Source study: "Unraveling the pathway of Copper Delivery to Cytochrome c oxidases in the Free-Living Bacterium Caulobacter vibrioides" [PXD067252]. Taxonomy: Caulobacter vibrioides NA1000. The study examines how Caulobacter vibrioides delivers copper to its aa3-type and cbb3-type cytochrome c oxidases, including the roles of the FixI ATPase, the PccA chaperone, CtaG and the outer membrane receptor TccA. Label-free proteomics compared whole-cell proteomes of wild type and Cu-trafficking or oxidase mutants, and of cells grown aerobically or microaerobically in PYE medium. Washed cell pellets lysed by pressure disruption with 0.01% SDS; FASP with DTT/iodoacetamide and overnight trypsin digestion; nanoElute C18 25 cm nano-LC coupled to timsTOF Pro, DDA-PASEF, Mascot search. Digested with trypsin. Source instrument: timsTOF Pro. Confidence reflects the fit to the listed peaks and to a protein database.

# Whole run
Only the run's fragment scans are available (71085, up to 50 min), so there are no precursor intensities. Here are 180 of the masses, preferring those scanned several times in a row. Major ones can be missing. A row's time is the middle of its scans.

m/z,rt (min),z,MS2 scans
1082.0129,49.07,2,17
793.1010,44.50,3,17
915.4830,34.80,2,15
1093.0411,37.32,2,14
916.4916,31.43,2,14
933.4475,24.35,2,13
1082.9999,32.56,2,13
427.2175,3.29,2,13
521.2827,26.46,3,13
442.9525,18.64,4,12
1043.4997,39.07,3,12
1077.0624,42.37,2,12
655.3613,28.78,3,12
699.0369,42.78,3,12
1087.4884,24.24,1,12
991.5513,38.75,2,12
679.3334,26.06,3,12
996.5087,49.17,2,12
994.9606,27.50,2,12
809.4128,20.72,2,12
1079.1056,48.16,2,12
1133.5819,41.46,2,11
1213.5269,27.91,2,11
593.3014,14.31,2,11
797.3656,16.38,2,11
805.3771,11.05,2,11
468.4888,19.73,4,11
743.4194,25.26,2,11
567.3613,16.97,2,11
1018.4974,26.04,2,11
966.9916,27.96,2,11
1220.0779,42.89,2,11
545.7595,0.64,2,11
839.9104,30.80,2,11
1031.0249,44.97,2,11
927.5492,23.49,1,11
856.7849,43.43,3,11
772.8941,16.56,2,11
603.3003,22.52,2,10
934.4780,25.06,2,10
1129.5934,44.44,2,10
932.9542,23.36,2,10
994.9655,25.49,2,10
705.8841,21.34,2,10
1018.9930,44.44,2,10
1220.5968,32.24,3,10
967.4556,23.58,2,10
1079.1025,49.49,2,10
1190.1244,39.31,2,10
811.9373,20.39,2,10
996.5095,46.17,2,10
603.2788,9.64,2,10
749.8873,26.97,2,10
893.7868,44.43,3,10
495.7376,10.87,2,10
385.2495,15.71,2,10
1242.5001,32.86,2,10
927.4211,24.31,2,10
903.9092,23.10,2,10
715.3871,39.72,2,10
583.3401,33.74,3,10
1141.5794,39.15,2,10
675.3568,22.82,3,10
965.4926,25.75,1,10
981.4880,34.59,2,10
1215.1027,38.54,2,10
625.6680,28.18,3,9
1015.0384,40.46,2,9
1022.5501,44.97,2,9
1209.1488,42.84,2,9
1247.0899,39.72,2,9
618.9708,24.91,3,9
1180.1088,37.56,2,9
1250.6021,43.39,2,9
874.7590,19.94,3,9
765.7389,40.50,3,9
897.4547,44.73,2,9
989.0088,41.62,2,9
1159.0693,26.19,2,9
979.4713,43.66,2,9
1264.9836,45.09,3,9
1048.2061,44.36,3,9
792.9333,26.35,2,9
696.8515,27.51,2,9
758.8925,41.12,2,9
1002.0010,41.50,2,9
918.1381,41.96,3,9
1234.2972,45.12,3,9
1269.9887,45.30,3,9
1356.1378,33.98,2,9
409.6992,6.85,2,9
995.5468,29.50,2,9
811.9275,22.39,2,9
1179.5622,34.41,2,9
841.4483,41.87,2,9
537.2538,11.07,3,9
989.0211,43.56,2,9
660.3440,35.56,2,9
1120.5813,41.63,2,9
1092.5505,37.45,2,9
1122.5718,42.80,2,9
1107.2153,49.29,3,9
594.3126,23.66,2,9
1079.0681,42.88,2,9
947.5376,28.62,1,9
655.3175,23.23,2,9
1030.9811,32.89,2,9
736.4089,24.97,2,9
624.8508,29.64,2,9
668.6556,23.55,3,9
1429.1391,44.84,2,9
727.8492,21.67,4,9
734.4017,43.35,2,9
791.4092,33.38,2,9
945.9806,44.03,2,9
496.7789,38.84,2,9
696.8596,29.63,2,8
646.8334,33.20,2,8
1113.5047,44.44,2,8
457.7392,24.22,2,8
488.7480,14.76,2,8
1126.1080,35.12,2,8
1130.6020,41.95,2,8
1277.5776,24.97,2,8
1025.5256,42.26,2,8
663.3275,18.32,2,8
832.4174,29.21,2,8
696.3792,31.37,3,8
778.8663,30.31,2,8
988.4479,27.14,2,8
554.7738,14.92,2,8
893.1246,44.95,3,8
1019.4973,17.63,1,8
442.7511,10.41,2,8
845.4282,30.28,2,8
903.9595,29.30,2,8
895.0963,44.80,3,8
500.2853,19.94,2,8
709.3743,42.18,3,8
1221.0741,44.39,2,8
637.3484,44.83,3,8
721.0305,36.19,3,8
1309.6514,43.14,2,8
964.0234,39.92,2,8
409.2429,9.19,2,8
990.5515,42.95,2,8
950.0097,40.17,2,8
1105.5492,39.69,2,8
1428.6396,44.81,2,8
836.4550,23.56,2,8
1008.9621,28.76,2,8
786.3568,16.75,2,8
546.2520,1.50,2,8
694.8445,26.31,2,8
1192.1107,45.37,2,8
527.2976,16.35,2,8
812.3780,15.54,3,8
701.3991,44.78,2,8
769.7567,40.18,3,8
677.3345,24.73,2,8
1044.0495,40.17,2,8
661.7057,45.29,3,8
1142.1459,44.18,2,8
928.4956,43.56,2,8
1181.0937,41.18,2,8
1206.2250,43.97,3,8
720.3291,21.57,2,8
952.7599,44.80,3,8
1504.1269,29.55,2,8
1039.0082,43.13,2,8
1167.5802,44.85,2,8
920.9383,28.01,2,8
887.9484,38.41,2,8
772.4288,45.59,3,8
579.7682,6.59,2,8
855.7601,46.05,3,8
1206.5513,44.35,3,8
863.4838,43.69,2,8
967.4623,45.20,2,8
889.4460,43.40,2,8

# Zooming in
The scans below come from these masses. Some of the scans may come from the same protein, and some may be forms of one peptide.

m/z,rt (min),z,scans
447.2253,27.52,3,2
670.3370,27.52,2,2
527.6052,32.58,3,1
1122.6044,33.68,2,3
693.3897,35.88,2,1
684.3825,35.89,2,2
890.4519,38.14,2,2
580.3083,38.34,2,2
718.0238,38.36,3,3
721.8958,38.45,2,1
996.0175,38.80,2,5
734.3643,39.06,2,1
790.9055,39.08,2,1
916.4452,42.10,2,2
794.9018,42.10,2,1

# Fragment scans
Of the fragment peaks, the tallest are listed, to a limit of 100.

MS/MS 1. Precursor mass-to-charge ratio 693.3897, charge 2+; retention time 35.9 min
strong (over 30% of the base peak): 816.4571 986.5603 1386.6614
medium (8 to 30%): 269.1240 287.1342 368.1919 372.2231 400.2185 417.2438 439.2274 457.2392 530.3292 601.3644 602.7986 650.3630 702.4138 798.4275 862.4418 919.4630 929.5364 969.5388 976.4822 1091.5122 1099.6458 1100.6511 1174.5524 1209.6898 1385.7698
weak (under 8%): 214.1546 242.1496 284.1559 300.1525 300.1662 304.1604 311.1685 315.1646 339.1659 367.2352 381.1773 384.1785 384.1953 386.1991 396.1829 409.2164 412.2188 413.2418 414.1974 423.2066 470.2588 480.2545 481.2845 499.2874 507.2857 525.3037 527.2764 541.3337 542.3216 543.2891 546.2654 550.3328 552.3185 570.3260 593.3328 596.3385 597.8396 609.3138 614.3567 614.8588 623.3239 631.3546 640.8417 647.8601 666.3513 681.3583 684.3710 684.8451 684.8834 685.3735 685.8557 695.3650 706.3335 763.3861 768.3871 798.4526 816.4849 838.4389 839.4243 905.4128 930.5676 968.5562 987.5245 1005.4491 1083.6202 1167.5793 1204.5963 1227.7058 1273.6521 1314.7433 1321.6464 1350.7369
Likeliest peptide: ASQLGLNTAIIER
How sure: almost certain, 99%
From: Dihydrolipoyl dehydrogenase (CCNA_01805, A0A0H3C955)
Identified fragments:
986.56: y9
816.46: y7
417.24: y3
702.41: y6
1209.69: y11-H2O
530.33: y4
929.54: y8
601.36: y5
287.13: b3
1100.65: y10 isotope
1099.65: y10
372.22: a4
969.54: b10
400.22: b4
457.24: b5
269.12: b3-H2O
1385.77: precursor
439.23: b5-H2O
570.33: b6
684.88: precursor-NH3^2
614.86: y11^2 isotope
614.36: y11^2
242.15: QL internal
798.45: y7-H2O
552.32: b6-H2O
1314.74: y12
768.39: b8-NH3
838.44: b9-H2O
550.33: y10^2
839.42: b9-NH3
304.16: y2
968.56: y9-H2O
684.37: b7
214.15: QL-CO internal
1227.71: y11
666.35: b7-H2O

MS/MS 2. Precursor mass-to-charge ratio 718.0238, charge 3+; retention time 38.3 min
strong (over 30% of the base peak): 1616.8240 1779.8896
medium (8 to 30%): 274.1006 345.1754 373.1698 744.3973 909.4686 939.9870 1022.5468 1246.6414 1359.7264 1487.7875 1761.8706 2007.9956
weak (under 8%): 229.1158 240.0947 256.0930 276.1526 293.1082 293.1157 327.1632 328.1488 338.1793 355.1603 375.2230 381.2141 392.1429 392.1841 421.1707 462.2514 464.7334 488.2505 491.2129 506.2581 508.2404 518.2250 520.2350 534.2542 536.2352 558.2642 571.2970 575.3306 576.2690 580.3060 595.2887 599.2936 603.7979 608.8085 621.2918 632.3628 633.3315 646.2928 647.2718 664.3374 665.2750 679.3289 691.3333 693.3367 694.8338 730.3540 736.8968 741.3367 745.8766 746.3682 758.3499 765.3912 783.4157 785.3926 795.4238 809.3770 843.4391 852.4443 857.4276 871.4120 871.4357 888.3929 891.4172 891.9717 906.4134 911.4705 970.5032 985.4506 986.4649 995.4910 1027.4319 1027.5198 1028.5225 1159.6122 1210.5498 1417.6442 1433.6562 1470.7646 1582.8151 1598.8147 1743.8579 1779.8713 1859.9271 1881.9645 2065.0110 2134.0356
Likeliest peptide: SGEVYEQLSHLGGYGLSVEK
How sure: almost certain, 99%
From: Dihydrolipoyl dehydrogenase (CCNA_01805, A0A0H3C955)
Identified fragments:
1779.89: y16
1616.82: y15
274.10: b3
1487.79: y14
939.99: y17^2
1246.64: y12
1359.73: y13
744.40: y14^2
2008.00: y18
909.47: y9
373.17: b4
1761.87: y16-H2O
1022.55: y10
345.18: a4
536.24: b5
1598.81: y15-H2O
632.36: y6
2065.01: y19
1470.76: y14-NH3
421.17: YEQ internal
276.15: y2
852.44: y8
1159.61: y11
462.25: y4
508.24: a5
580.31: y11^2
665.28: b6
906.41: b8
795.42: y7
520.24: VYEQ internal
338.18: LSH internal
375.22: y3
534.25: YEQL internal
995.49: y18-H2O^2
518.23: b5-H2O
256.09: b3-H2O
229.12: EV internal
575.33: y5
647.27: b6-H2O
571.30: y11-H2O^2
392.18: EVY internal
679.33: b13^2
888.39: b8-H2O
355.16: b4-H2O

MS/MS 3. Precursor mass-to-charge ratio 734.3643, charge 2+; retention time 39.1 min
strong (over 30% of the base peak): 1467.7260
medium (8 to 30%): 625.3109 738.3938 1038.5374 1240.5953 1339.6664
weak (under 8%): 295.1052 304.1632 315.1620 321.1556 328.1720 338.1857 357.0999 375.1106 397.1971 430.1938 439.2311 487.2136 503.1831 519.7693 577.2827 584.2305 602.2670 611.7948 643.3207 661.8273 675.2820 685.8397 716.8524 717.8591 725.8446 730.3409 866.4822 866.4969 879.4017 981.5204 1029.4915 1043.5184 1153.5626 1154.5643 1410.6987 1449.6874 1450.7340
Likeliest peptide: GAVSDGDKIWTYR
How sure: almost certain, 99%
From: Dihydrolipoyl dehydrogenase (CCNA_01805, A0A0H3C955)
Identified fragments:
1467.73: precursor
1240.60: y10
625.31: y4
738.39: y5
1038.54: y8
1339.67: y11
1154.56: y9 isotope
1153.56: y9
519.77: y8^2
439.23: y3
725.84: precursor-NH3^2
866.48: y6
577.28: y9^2
338.19: y2
1410.70: y12
584.23: b7-H2O
661.83: y11-NH3^2
981.52: y7
1029.49: b10
430.19: b5
730.34: b8
315.16: b4
487.21: b6
321.16: y2-NH3
611.79: y10-H2O^2

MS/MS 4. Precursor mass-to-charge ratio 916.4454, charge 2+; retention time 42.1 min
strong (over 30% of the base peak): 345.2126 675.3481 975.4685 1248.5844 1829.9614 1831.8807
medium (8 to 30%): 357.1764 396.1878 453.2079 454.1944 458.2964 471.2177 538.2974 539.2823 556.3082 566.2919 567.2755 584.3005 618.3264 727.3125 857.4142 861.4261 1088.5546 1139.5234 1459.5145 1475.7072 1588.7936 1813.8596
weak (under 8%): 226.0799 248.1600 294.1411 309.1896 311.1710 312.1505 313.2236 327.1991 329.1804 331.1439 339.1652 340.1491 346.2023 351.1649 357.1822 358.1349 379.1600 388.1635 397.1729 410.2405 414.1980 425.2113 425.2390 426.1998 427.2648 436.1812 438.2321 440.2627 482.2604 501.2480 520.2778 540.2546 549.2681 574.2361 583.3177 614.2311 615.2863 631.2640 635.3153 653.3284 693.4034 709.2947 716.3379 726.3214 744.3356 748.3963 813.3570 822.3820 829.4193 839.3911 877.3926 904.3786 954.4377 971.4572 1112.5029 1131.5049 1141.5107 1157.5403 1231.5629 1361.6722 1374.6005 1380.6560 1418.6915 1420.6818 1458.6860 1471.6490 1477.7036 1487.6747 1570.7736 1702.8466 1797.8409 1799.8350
Likeliest peptide: ENLGGIC(cam)LNWGC(cam)IPTK
How sure: almost certain, 99%
From: Dihydrolipoyl dehydrogenase (CCNA_01805, A0A0H3C955)
Identified fragments:
1831.88: precursor
345.21: y3
1248.58: y10
675.35: y6
975.47: y8
861.43: y7
1588.79: y14
1475.71: y13
584.30: b6
1088.55: y9
556.31: a6
453.21: b5-H2O
567.28: b6-NH3
471.22: b5
566.29: b6-H2O
458.30: y4
396.19: b4-H2O
727.31: b7-NH3
454.19: b5-NH3
857.41: b8
1139.52: b10-H2O
618.33: y5
357.18: b3
1418.69: y12
744.34: b7
339.17: b3-H2O
1157.54: b10
388.16: C(cam)LN internal
1487.67: b13
501.25: IC(cam)LN internal
971.46: b9
414.20: b4
1361.67: y11
226.08: b2-H2O
954.44: b9-NH3
726.32: b7-H2O
327.20: y3-H2O
329.18: a3
1231.56: y10-NH3
248.16: y2
716.34: a7
1702.85: y15
1570.77: y14-H2O
1458.69: y13-NH3
1374.60: b12
829.42: a8
397.17: b4-NH3
331.14: GIC(cam) internal
340.15: b3-NH3

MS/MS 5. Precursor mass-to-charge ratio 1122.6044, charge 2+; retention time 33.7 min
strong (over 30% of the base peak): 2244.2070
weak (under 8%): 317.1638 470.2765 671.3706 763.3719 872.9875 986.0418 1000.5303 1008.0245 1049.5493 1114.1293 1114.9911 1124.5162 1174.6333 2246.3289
Likeliest peptide: TKDGVAVTVEAGGKIEQLTAEK
How sure: about even, 60%
From: Dihydrolipoyl dehydrogenase (CCNA_01805, A0A0H3C955), if the peptide is right
Identified fragments:
2244.21: precursor
671.37: b7
1008.02: y20^2
1000.53: b10
1049.55: b21^2

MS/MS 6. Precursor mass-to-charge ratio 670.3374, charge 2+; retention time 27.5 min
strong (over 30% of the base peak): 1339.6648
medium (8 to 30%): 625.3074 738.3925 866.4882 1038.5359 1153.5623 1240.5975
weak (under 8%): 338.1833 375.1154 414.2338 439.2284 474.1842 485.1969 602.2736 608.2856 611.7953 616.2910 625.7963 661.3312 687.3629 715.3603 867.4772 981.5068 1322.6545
Compared with scan 3, the neutral mass is about 128.05 Da lighter. The peaks in common include that scan's y3, y4, y5, y6, y7, y8, y9 and y10. Shifted by that mass: scan 3's b8 to 602.27 (b6 here).
Likeliest peptide: VSDGDKIWTYR
How sure: almost certain, 99%
From: Dihydrolipoyl dehydrogenase (CCNA_01805, A0A0H3C955)
Identified fragments:
1339.66: precursor
1240.60: y10
625.31: y4
1153.56: y9
1038.54: y8
738.39: y5
866.49: y6
439.23: y3
661.33: precursor-H2O^2
715.36: b7
474.18: b5
602.27: b6
338.18: y2
375.12: SDGD internal
611.80: y10-H2O^2
981.51: y7
687.36: a7
414.23: GDKI internal
608.29: y4-NH3

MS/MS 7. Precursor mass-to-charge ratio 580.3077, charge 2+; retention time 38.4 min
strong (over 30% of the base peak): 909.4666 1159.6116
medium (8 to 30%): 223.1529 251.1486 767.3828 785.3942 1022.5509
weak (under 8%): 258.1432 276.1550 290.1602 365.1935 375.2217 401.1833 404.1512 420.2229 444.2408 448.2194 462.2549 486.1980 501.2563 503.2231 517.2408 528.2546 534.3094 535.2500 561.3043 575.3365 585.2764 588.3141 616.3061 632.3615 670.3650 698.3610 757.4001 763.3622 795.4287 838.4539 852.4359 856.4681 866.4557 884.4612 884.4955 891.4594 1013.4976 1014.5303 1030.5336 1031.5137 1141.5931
Against scan 2, this peptide measures about 992.45 Da lighter. The peaks in common include scan 2's y3, y4, y5, y6, y7, y8, y9 and y10.
Likeliest peptide: HLGGYGLSVEK
How sure: almost certain, 99%
From: Dihydrolipoyl dehydrogenase (CCNA_01805, A0A0H3C955)
Identified fragments:
1159.61: precursor
909.47: y9
1022.55: y10
251.15: b2
785.39: b8
767.38: b8-H2O
223.15: a2
462.25: y4
698.36: b7
258.14: y2-H2O
884.46: b9
585.28: b6
632.36: y6
375.22: y3
866.46: b9-H2O
290.16: b3-H2O
528.25: b5
1013.50: b10
276.16: y2
670.37: a7
795.43: y7
891.46: y9-H2O
856.47: a9
575.34: y5
757.40: a8
852.44: y8
444.24: y4-H2O
365.19: b4

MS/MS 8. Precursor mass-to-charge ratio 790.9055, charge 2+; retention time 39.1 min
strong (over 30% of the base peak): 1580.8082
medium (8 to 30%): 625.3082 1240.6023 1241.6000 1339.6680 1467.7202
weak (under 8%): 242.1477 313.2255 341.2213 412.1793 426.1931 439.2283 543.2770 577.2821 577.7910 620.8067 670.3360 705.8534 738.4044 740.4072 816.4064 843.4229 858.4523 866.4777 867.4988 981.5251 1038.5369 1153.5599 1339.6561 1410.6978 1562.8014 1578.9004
Relative to scan 3, this peptide measures about 113.08 Da heavier. Recurring here: scan 3's y6, y7, y8, y9, y9^2, y10, y11 and y12. Moved by the same mass: scan 3's b5 to 543.28 (b6 here), b8 to 843.42 (b9 here).
Likeliest peptide: IGAVSDGDKIWTYR
How sure: almost certain, 99%
From: Dihydrolipoyl dehydrogenase (CCNA_01805, A0A0H3C955)
Identified fragments:
1580.81: precursor
1467.72: y13
1241.60: y10 isotope
625.31: y4
1339.67: y11
1240.60: y10
1038.54: y8
1410.70: y12
439.23: y3
620.81: y10^2
670.34: y11^2
738.40: y5
242.15: b3
1153.56: y9
705.85: y12^2
313.23: a4
543.28: b6
866.48: y6
843.42: b9
981.53: y7
341.22: b4
577.28: y9^2

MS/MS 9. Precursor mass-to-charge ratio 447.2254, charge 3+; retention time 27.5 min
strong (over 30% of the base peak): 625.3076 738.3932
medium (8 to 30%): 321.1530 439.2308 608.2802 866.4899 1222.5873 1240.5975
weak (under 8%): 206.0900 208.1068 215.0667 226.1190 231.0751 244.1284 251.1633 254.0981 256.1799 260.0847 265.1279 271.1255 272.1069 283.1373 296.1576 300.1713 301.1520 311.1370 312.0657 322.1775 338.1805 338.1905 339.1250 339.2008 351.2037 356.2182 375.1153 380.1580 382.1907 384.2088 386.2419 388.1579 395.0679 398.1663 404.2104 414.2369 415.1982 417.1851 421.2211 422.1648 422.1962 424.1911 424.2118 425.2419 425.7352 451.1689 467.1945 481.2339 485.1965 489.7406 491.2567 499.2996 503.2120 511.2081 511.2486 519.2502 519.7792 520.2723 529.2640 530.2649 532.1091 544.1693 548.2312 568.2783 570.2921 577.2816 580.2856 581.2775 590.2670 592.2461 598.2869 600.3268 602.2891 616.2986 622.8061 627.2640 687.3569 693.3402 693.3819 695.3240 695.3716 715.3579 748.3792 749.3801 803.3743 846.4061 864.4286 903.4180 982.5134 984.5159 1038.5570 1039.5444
The same neutral mass as scan 6, at another charge and at about the same time. The peaks in common include that scan's b7, y2, y3, y4, y5, y6, y8 and y10.
Likeliest peptide: VSDGDKIWTYR
How sure: almost certain, 99%
From: Dihydrolipoyl dehydrogenase (CCNA_01805, A0A0H3C955)
Identified fragments:
625.31: y4
738.39: y5
1240.60: y10
439.23: y3
866.49: y6
321.15: y2-NH3
1222.59: y10-H2O
608.28: y4-NH3
375.12: SDGD internal
338.18: y2
414.24: GDKI internal
577.28: y9^2
519.78: y8^2
568.28: y9-H2O^2
300.17: IW internal
421.22: y3-H2O
511.25: y8-NH3^2
1038.56: y8
715.36: b7
491.26: y7^2
301.15: GDK internal
422.20: y3-NH3
425.24: y6-NH3^2
244.13: DK internal
602.29: b6

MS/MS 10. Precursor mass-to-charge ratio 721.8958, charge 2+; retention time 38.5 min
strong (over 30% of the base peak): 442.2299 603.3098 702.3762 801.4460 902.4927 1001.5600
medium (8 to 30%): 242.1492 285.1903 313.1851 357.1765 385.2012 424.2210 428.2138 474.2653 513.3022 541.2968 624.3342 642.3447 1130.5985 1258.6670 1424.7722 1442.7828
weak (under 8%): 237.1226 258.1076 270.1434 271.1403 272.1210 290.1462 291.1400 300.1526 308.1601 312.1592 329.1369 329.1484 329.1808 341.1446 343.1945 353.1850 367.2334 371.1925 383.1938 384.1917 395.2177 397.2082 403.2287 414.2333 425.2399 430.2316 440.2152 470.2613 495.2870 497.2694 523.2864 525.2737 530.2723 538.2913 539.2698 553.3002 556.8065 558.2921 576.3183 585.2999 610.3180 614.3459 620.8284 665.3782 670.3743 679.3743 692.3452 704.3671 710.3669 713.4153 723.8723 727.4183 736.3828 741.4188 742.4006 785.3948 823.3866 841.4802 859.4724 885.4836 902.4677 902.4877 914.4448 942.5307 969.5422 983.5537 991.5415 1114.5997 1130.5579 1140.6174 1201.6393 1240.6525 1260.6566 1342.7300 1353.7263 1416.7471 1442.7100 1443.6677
Likeliest peptide: ALGAEVTVVEAIDR
How sure: almost certain, 99%
From: Dihydrolipoyl dehydrogenase (CCNA_01805, A0A0H3C955)
Identified fragments:
902.49: y8
702.38: y6
801.45: y7
603.31: y5
442.23: b5
1001.56: y9
1130.60: y10
1442.78: precursor
541.30: b6
624.33: b7-H2O
474.27: y4
357.18: GAEV internal
1258.67: y12
313.19: b4
513.30: a6
242.15: b3
285.19: a4
642.34: b7
424.22: b5-H2O
371.19: LGAE internal
258.11: GAE internal
414.23: a5
403.23: y3
290.15: y2
1240.65: y12-H2O
1201.64: y11
614.35: a7
300.15: AEV internal
713.42: a8
556.81: y10-H2O^2
1353.73: y13-H2O
983.55: y9-H2O
523.29: b6-H2O
620.83: y12-H2O^2
741.42: b8
585.30: y5-H2O

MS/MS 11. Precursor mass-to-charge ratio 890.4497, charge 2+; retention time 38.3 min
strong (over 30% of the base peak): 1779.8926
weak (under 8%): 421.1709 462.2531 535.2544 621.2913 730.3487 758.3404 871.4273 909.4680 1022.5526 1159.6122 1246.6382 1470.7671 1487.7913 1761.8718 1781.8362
Compared with scan 2, this peptide measures about 372.16 Da lighter. Shared peaks include that scan's y4, y9, y10, y11, y12 and y14.
Likeliest peptide: YEQLSHLGGYGLSVEK
How sure: highly likely, 90%
From: Dihydrolipoyl dehydrogenase (CCNA_01805, A0A0H3C955)
Identified fragments:
1779.89: precursor
909.47: y9
421.17: b3
871.43: b7
1159.61: y11
1487.79: y14
1022.55: y10
621.29: b5
462.25: y4
758.34: b6
1246.64: y12
730.35: a6
1470.77: y14-NH3

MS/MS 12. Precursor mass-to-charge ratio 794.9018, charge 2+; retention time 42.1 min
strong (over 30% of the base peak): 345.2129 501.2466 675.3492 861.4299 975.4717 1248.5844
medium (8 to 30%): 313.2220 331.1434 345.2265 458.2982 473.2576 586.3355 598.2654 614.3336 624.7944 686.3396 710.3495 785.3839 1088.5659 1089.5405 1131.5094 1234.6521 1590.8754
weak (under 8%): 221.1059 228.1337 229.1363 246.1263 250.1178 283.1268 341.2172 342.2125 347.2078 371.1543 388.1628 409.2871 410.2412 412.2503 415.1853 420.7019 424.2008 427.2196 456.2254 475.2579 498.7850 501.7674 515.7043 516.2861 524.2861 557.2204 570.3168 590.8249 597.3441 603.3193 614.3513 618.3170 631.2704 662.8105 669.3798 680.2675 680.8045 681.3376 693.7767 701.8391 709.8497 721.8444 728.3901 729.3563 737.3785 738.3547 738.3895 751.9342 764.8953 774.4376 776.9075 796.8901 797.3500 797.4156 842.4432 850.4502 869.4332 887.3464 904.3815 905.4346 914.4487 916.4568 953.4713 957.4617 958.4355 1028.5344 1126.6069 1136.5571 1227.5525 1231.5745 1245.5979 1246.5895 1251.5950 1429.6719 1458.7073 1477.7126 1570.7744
Against scan 4, this peptide measures about 243.09 Da lighter. Shared peaks include that scan's y3, y4, y5, y6, y7, y8, y9 and y10. Moved by the same mass: that scan's b5 to 228.13 (b3 here), b6 to 341.22 (b4 here), b7 to 501.25 (b5 here), b8 to 614.33 (b6 here), b10 to 914.45 (b8 here).
Likeliest peptide: LGGIC(cam)LNWGC(cam)IPTK
How sure: almost certain, 99%
From: Dihydrolipoyl dehydrogenase (CCNA_01805, A0A0H3C955)
Identified fragments:
345.21: y3
975.47: y8
675.35: y6
861.43: y7
501.25: b5
1248.58: y10
313.22: a4
1088.57: y9
586.34: a6
614.33: b6
458.30: y4
331.14: GIC(cam) internal
1131.51: b10
624.79: y10^2
618.32: y5
1458.71: y13-NH3
914.45: b8
341.22: b4
388.16: C(cam)LN internal
738.35: y13^2
953.47: b9-H2O
228.13: b3
681.34: y11^2
1227.55: b11-NH3
729.36: y13-H2O^2
1231.57: y10-NH3
709.85: y12^2
957.46: y8-H2O
958.44: y8-NH3

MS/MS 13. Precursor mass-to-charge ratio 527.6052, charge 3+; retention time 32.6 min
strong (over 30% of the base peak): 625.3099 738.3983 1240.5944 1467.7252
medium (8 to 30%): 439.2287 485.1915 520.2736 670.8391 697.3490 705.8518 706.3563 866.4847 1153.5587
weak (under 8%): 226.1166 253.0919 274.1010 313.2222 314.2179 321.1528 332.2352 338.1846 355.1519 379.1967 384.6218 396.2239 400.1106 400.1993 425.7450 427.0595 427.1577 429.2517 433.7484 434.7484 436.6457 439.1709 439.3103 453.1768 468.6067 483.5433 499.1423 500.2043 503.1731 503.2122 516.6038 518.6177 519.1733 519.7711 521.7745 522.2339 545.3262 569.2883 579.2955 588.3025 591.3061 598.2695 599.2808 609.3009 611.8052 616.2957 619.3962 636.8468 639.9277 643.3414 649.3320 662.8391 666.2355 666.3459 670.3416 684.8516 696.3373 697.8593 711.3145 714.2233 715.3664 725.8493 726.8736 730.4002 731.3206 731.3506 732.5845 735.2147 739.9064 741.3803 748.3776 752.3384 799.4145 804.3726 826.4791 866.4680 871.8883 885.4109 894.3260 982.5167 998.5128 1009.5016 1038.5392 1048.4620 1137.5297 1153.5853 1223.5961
The same neutral mass as scan 8, at another charge, but 7 min earlier. Shared peaks include that scan's y5, y6, y8, y9, y10, y11^2, y12^2 and y13.
Likeliest peptide: IGAVSDGDKIWTYR
How sure: almost certain, 99%
From: Dihydrolipoyl dehydrogenase (CCNA_01805, A0A0H3C955)
Identified fragments:
1467.73: y13
625.31: y4
1240.59: y10
738.40: y5
1153.56: y9
439.23: y3
705.85: y12^2
866.48: y6
697.35: y12-NH3^2
520.27: y8^2 isotope
1038.54: y8
519.77: y8^2
670.34: y11^2
433.75: y6^2
611.81: y10-H2O^2
321.15: y2-NH3
725.85: y13-NH3^2
338.18: y2

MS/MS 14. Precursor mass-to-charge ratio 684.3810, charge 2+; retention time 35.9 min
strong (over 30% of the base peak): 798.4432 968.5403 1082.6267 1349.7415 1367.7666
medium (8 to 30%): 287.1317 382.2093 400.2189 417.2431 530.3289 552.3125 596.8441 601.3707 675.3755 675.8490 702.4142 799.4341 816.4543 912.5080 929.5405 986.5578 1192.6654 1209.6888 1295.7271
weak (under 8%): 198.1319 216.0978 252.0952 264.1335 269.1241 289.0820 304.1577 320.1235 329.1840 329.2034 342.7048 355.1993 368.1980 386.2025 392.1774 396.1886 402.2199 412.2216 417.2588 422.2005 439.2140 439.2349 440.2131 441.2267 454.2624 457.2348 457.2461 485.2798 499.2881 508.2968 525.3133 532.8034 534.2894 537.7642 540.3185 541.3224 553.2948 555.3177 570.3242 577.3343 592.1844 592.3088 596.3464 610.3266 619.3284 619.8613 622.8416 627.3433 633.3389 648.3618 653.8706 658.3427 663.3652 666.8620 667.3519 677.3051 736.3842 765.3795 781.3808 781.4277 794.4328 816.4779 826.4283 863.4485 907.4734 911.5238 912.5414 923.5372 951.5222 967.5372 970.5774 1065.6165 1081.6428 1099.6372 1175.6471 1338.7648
Likeliest peptide: no peptide assigned

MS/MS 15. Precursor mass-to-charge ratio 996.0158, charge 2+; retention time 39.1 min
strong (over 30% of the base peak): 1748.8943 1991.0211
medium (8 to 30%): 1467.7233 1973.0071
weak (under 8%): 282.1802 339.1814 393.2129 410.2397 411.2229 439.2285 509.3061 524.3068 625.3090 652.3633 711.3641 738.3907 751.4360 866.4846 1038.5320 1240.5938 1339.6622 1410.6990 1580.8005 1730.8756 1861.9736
Against scan 8, this peptide measures about 410.22 Da heavier. Recurring here: that scan's y4, y5, y6, y8, y10, y11, y12 and y13. Shifted by that mass: scan 8's b3 to 652.36 (b7 here), b4 to 751.44 (b8 here).
Likeliest peptide: EIPAIGAVSDGDKIWTYR
How sure: almost certain, 99%
From: Dihydrolipoyl dehydrogenase (CCNA_01805, A0A0H3C955)
Identified fragments:
1991.02: precursor
1748.89: y16
1467.72: y13
411.22: b4
1240.59: y10
625.31: y4
1580.80: y14
524.31: b5
1038.53: y8
652.36: b7
866.48: y6
738.39: y5
1730.88: y16-H2O
393.21: b4-H2O
509.31: PAIGAV internal
410.24: PAIGA internal
439.23: y3
282.18: IPA internal
751.44: b8
1339.66: y11
1410.70: y12
1861.97: y17

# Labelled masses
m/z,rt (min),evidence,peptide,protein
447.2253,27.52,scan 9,VSDGDKIWTYR,Dihydrolipoyl dehydrogenase (A0A0H3C955)
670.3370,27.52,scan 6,VSDGDKIWTYR,Dihydrolipoyl dehydrogenase (A0A0H3C955)
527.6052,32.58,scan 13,IGAVSDGDKIWTYR,Dihydrolipoyl dehydrogenase (A0A0H3C955)
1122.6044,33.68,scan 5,TKDGVAVTVEAGGKIEQLTAEK (uncertain),"Dihydrolipoyl dehydrogenase (A0A0H3C955), if the peptide is right"
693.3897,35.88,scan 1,ASQLGLNTAIIER,Dihydrolipoyl dehydrogenase (A0A0H3C955)
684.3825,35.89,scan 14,unknown,-
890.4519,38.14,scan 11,YEQLSHLGGYGLSVEK,Dihydrolipoyl dehydrogenase (A0A0H3C955)
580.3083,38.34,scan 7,HLGGYGLSVEK,Dihydrolipoyl dehydrogenase (A0A0H3C955)
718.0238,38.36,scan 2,SGEVYEQLSHLGGYGLSVEK,Dihydrolipoyl dehydrogenase (A0A0H3C955)
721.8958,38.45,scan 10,ALGAEVTVVEAIDR,Dihydrolipoyl dehydrogenase (A0A0H3C955)
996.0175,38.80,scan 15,EIPAIGAVSDGDKIWTYR,Dihydrolipoyl dehydrogenase (A0A0H3C955)
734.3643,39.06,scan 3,GAVSDGDKIWTYR,Dihydrolipoyl dehydrogenase (A0A0H3C955)
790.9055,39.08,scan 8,IGAVSDGDKIWTYR,Dihydrolipoyl dehydrogenase (A0A0H3C955)
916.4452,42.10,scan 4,ENLGGIC(cam)LNWGC(cam)IPTK,Dihydrolipoyl dehydrogenase (A0A0H3C955)
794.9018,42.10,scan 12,LGGIC(cam)LNWGC(cam)IPTK,Dihydrolipoyl dehydrogenase (A0A0H3C955)

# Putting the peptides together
- Scans 1, 2, 3, 4, 6, 7, 8, 9, 10, 11, 12, 13 and 15: 11 peptides of Dihydrolipoyl dehydrogenase (CCNA_01805, A0A0H3C955). These scans cover residues 23-51, 56-75, 152-169 and 199-212 of its 466 residues. Scan 5 may belong here too.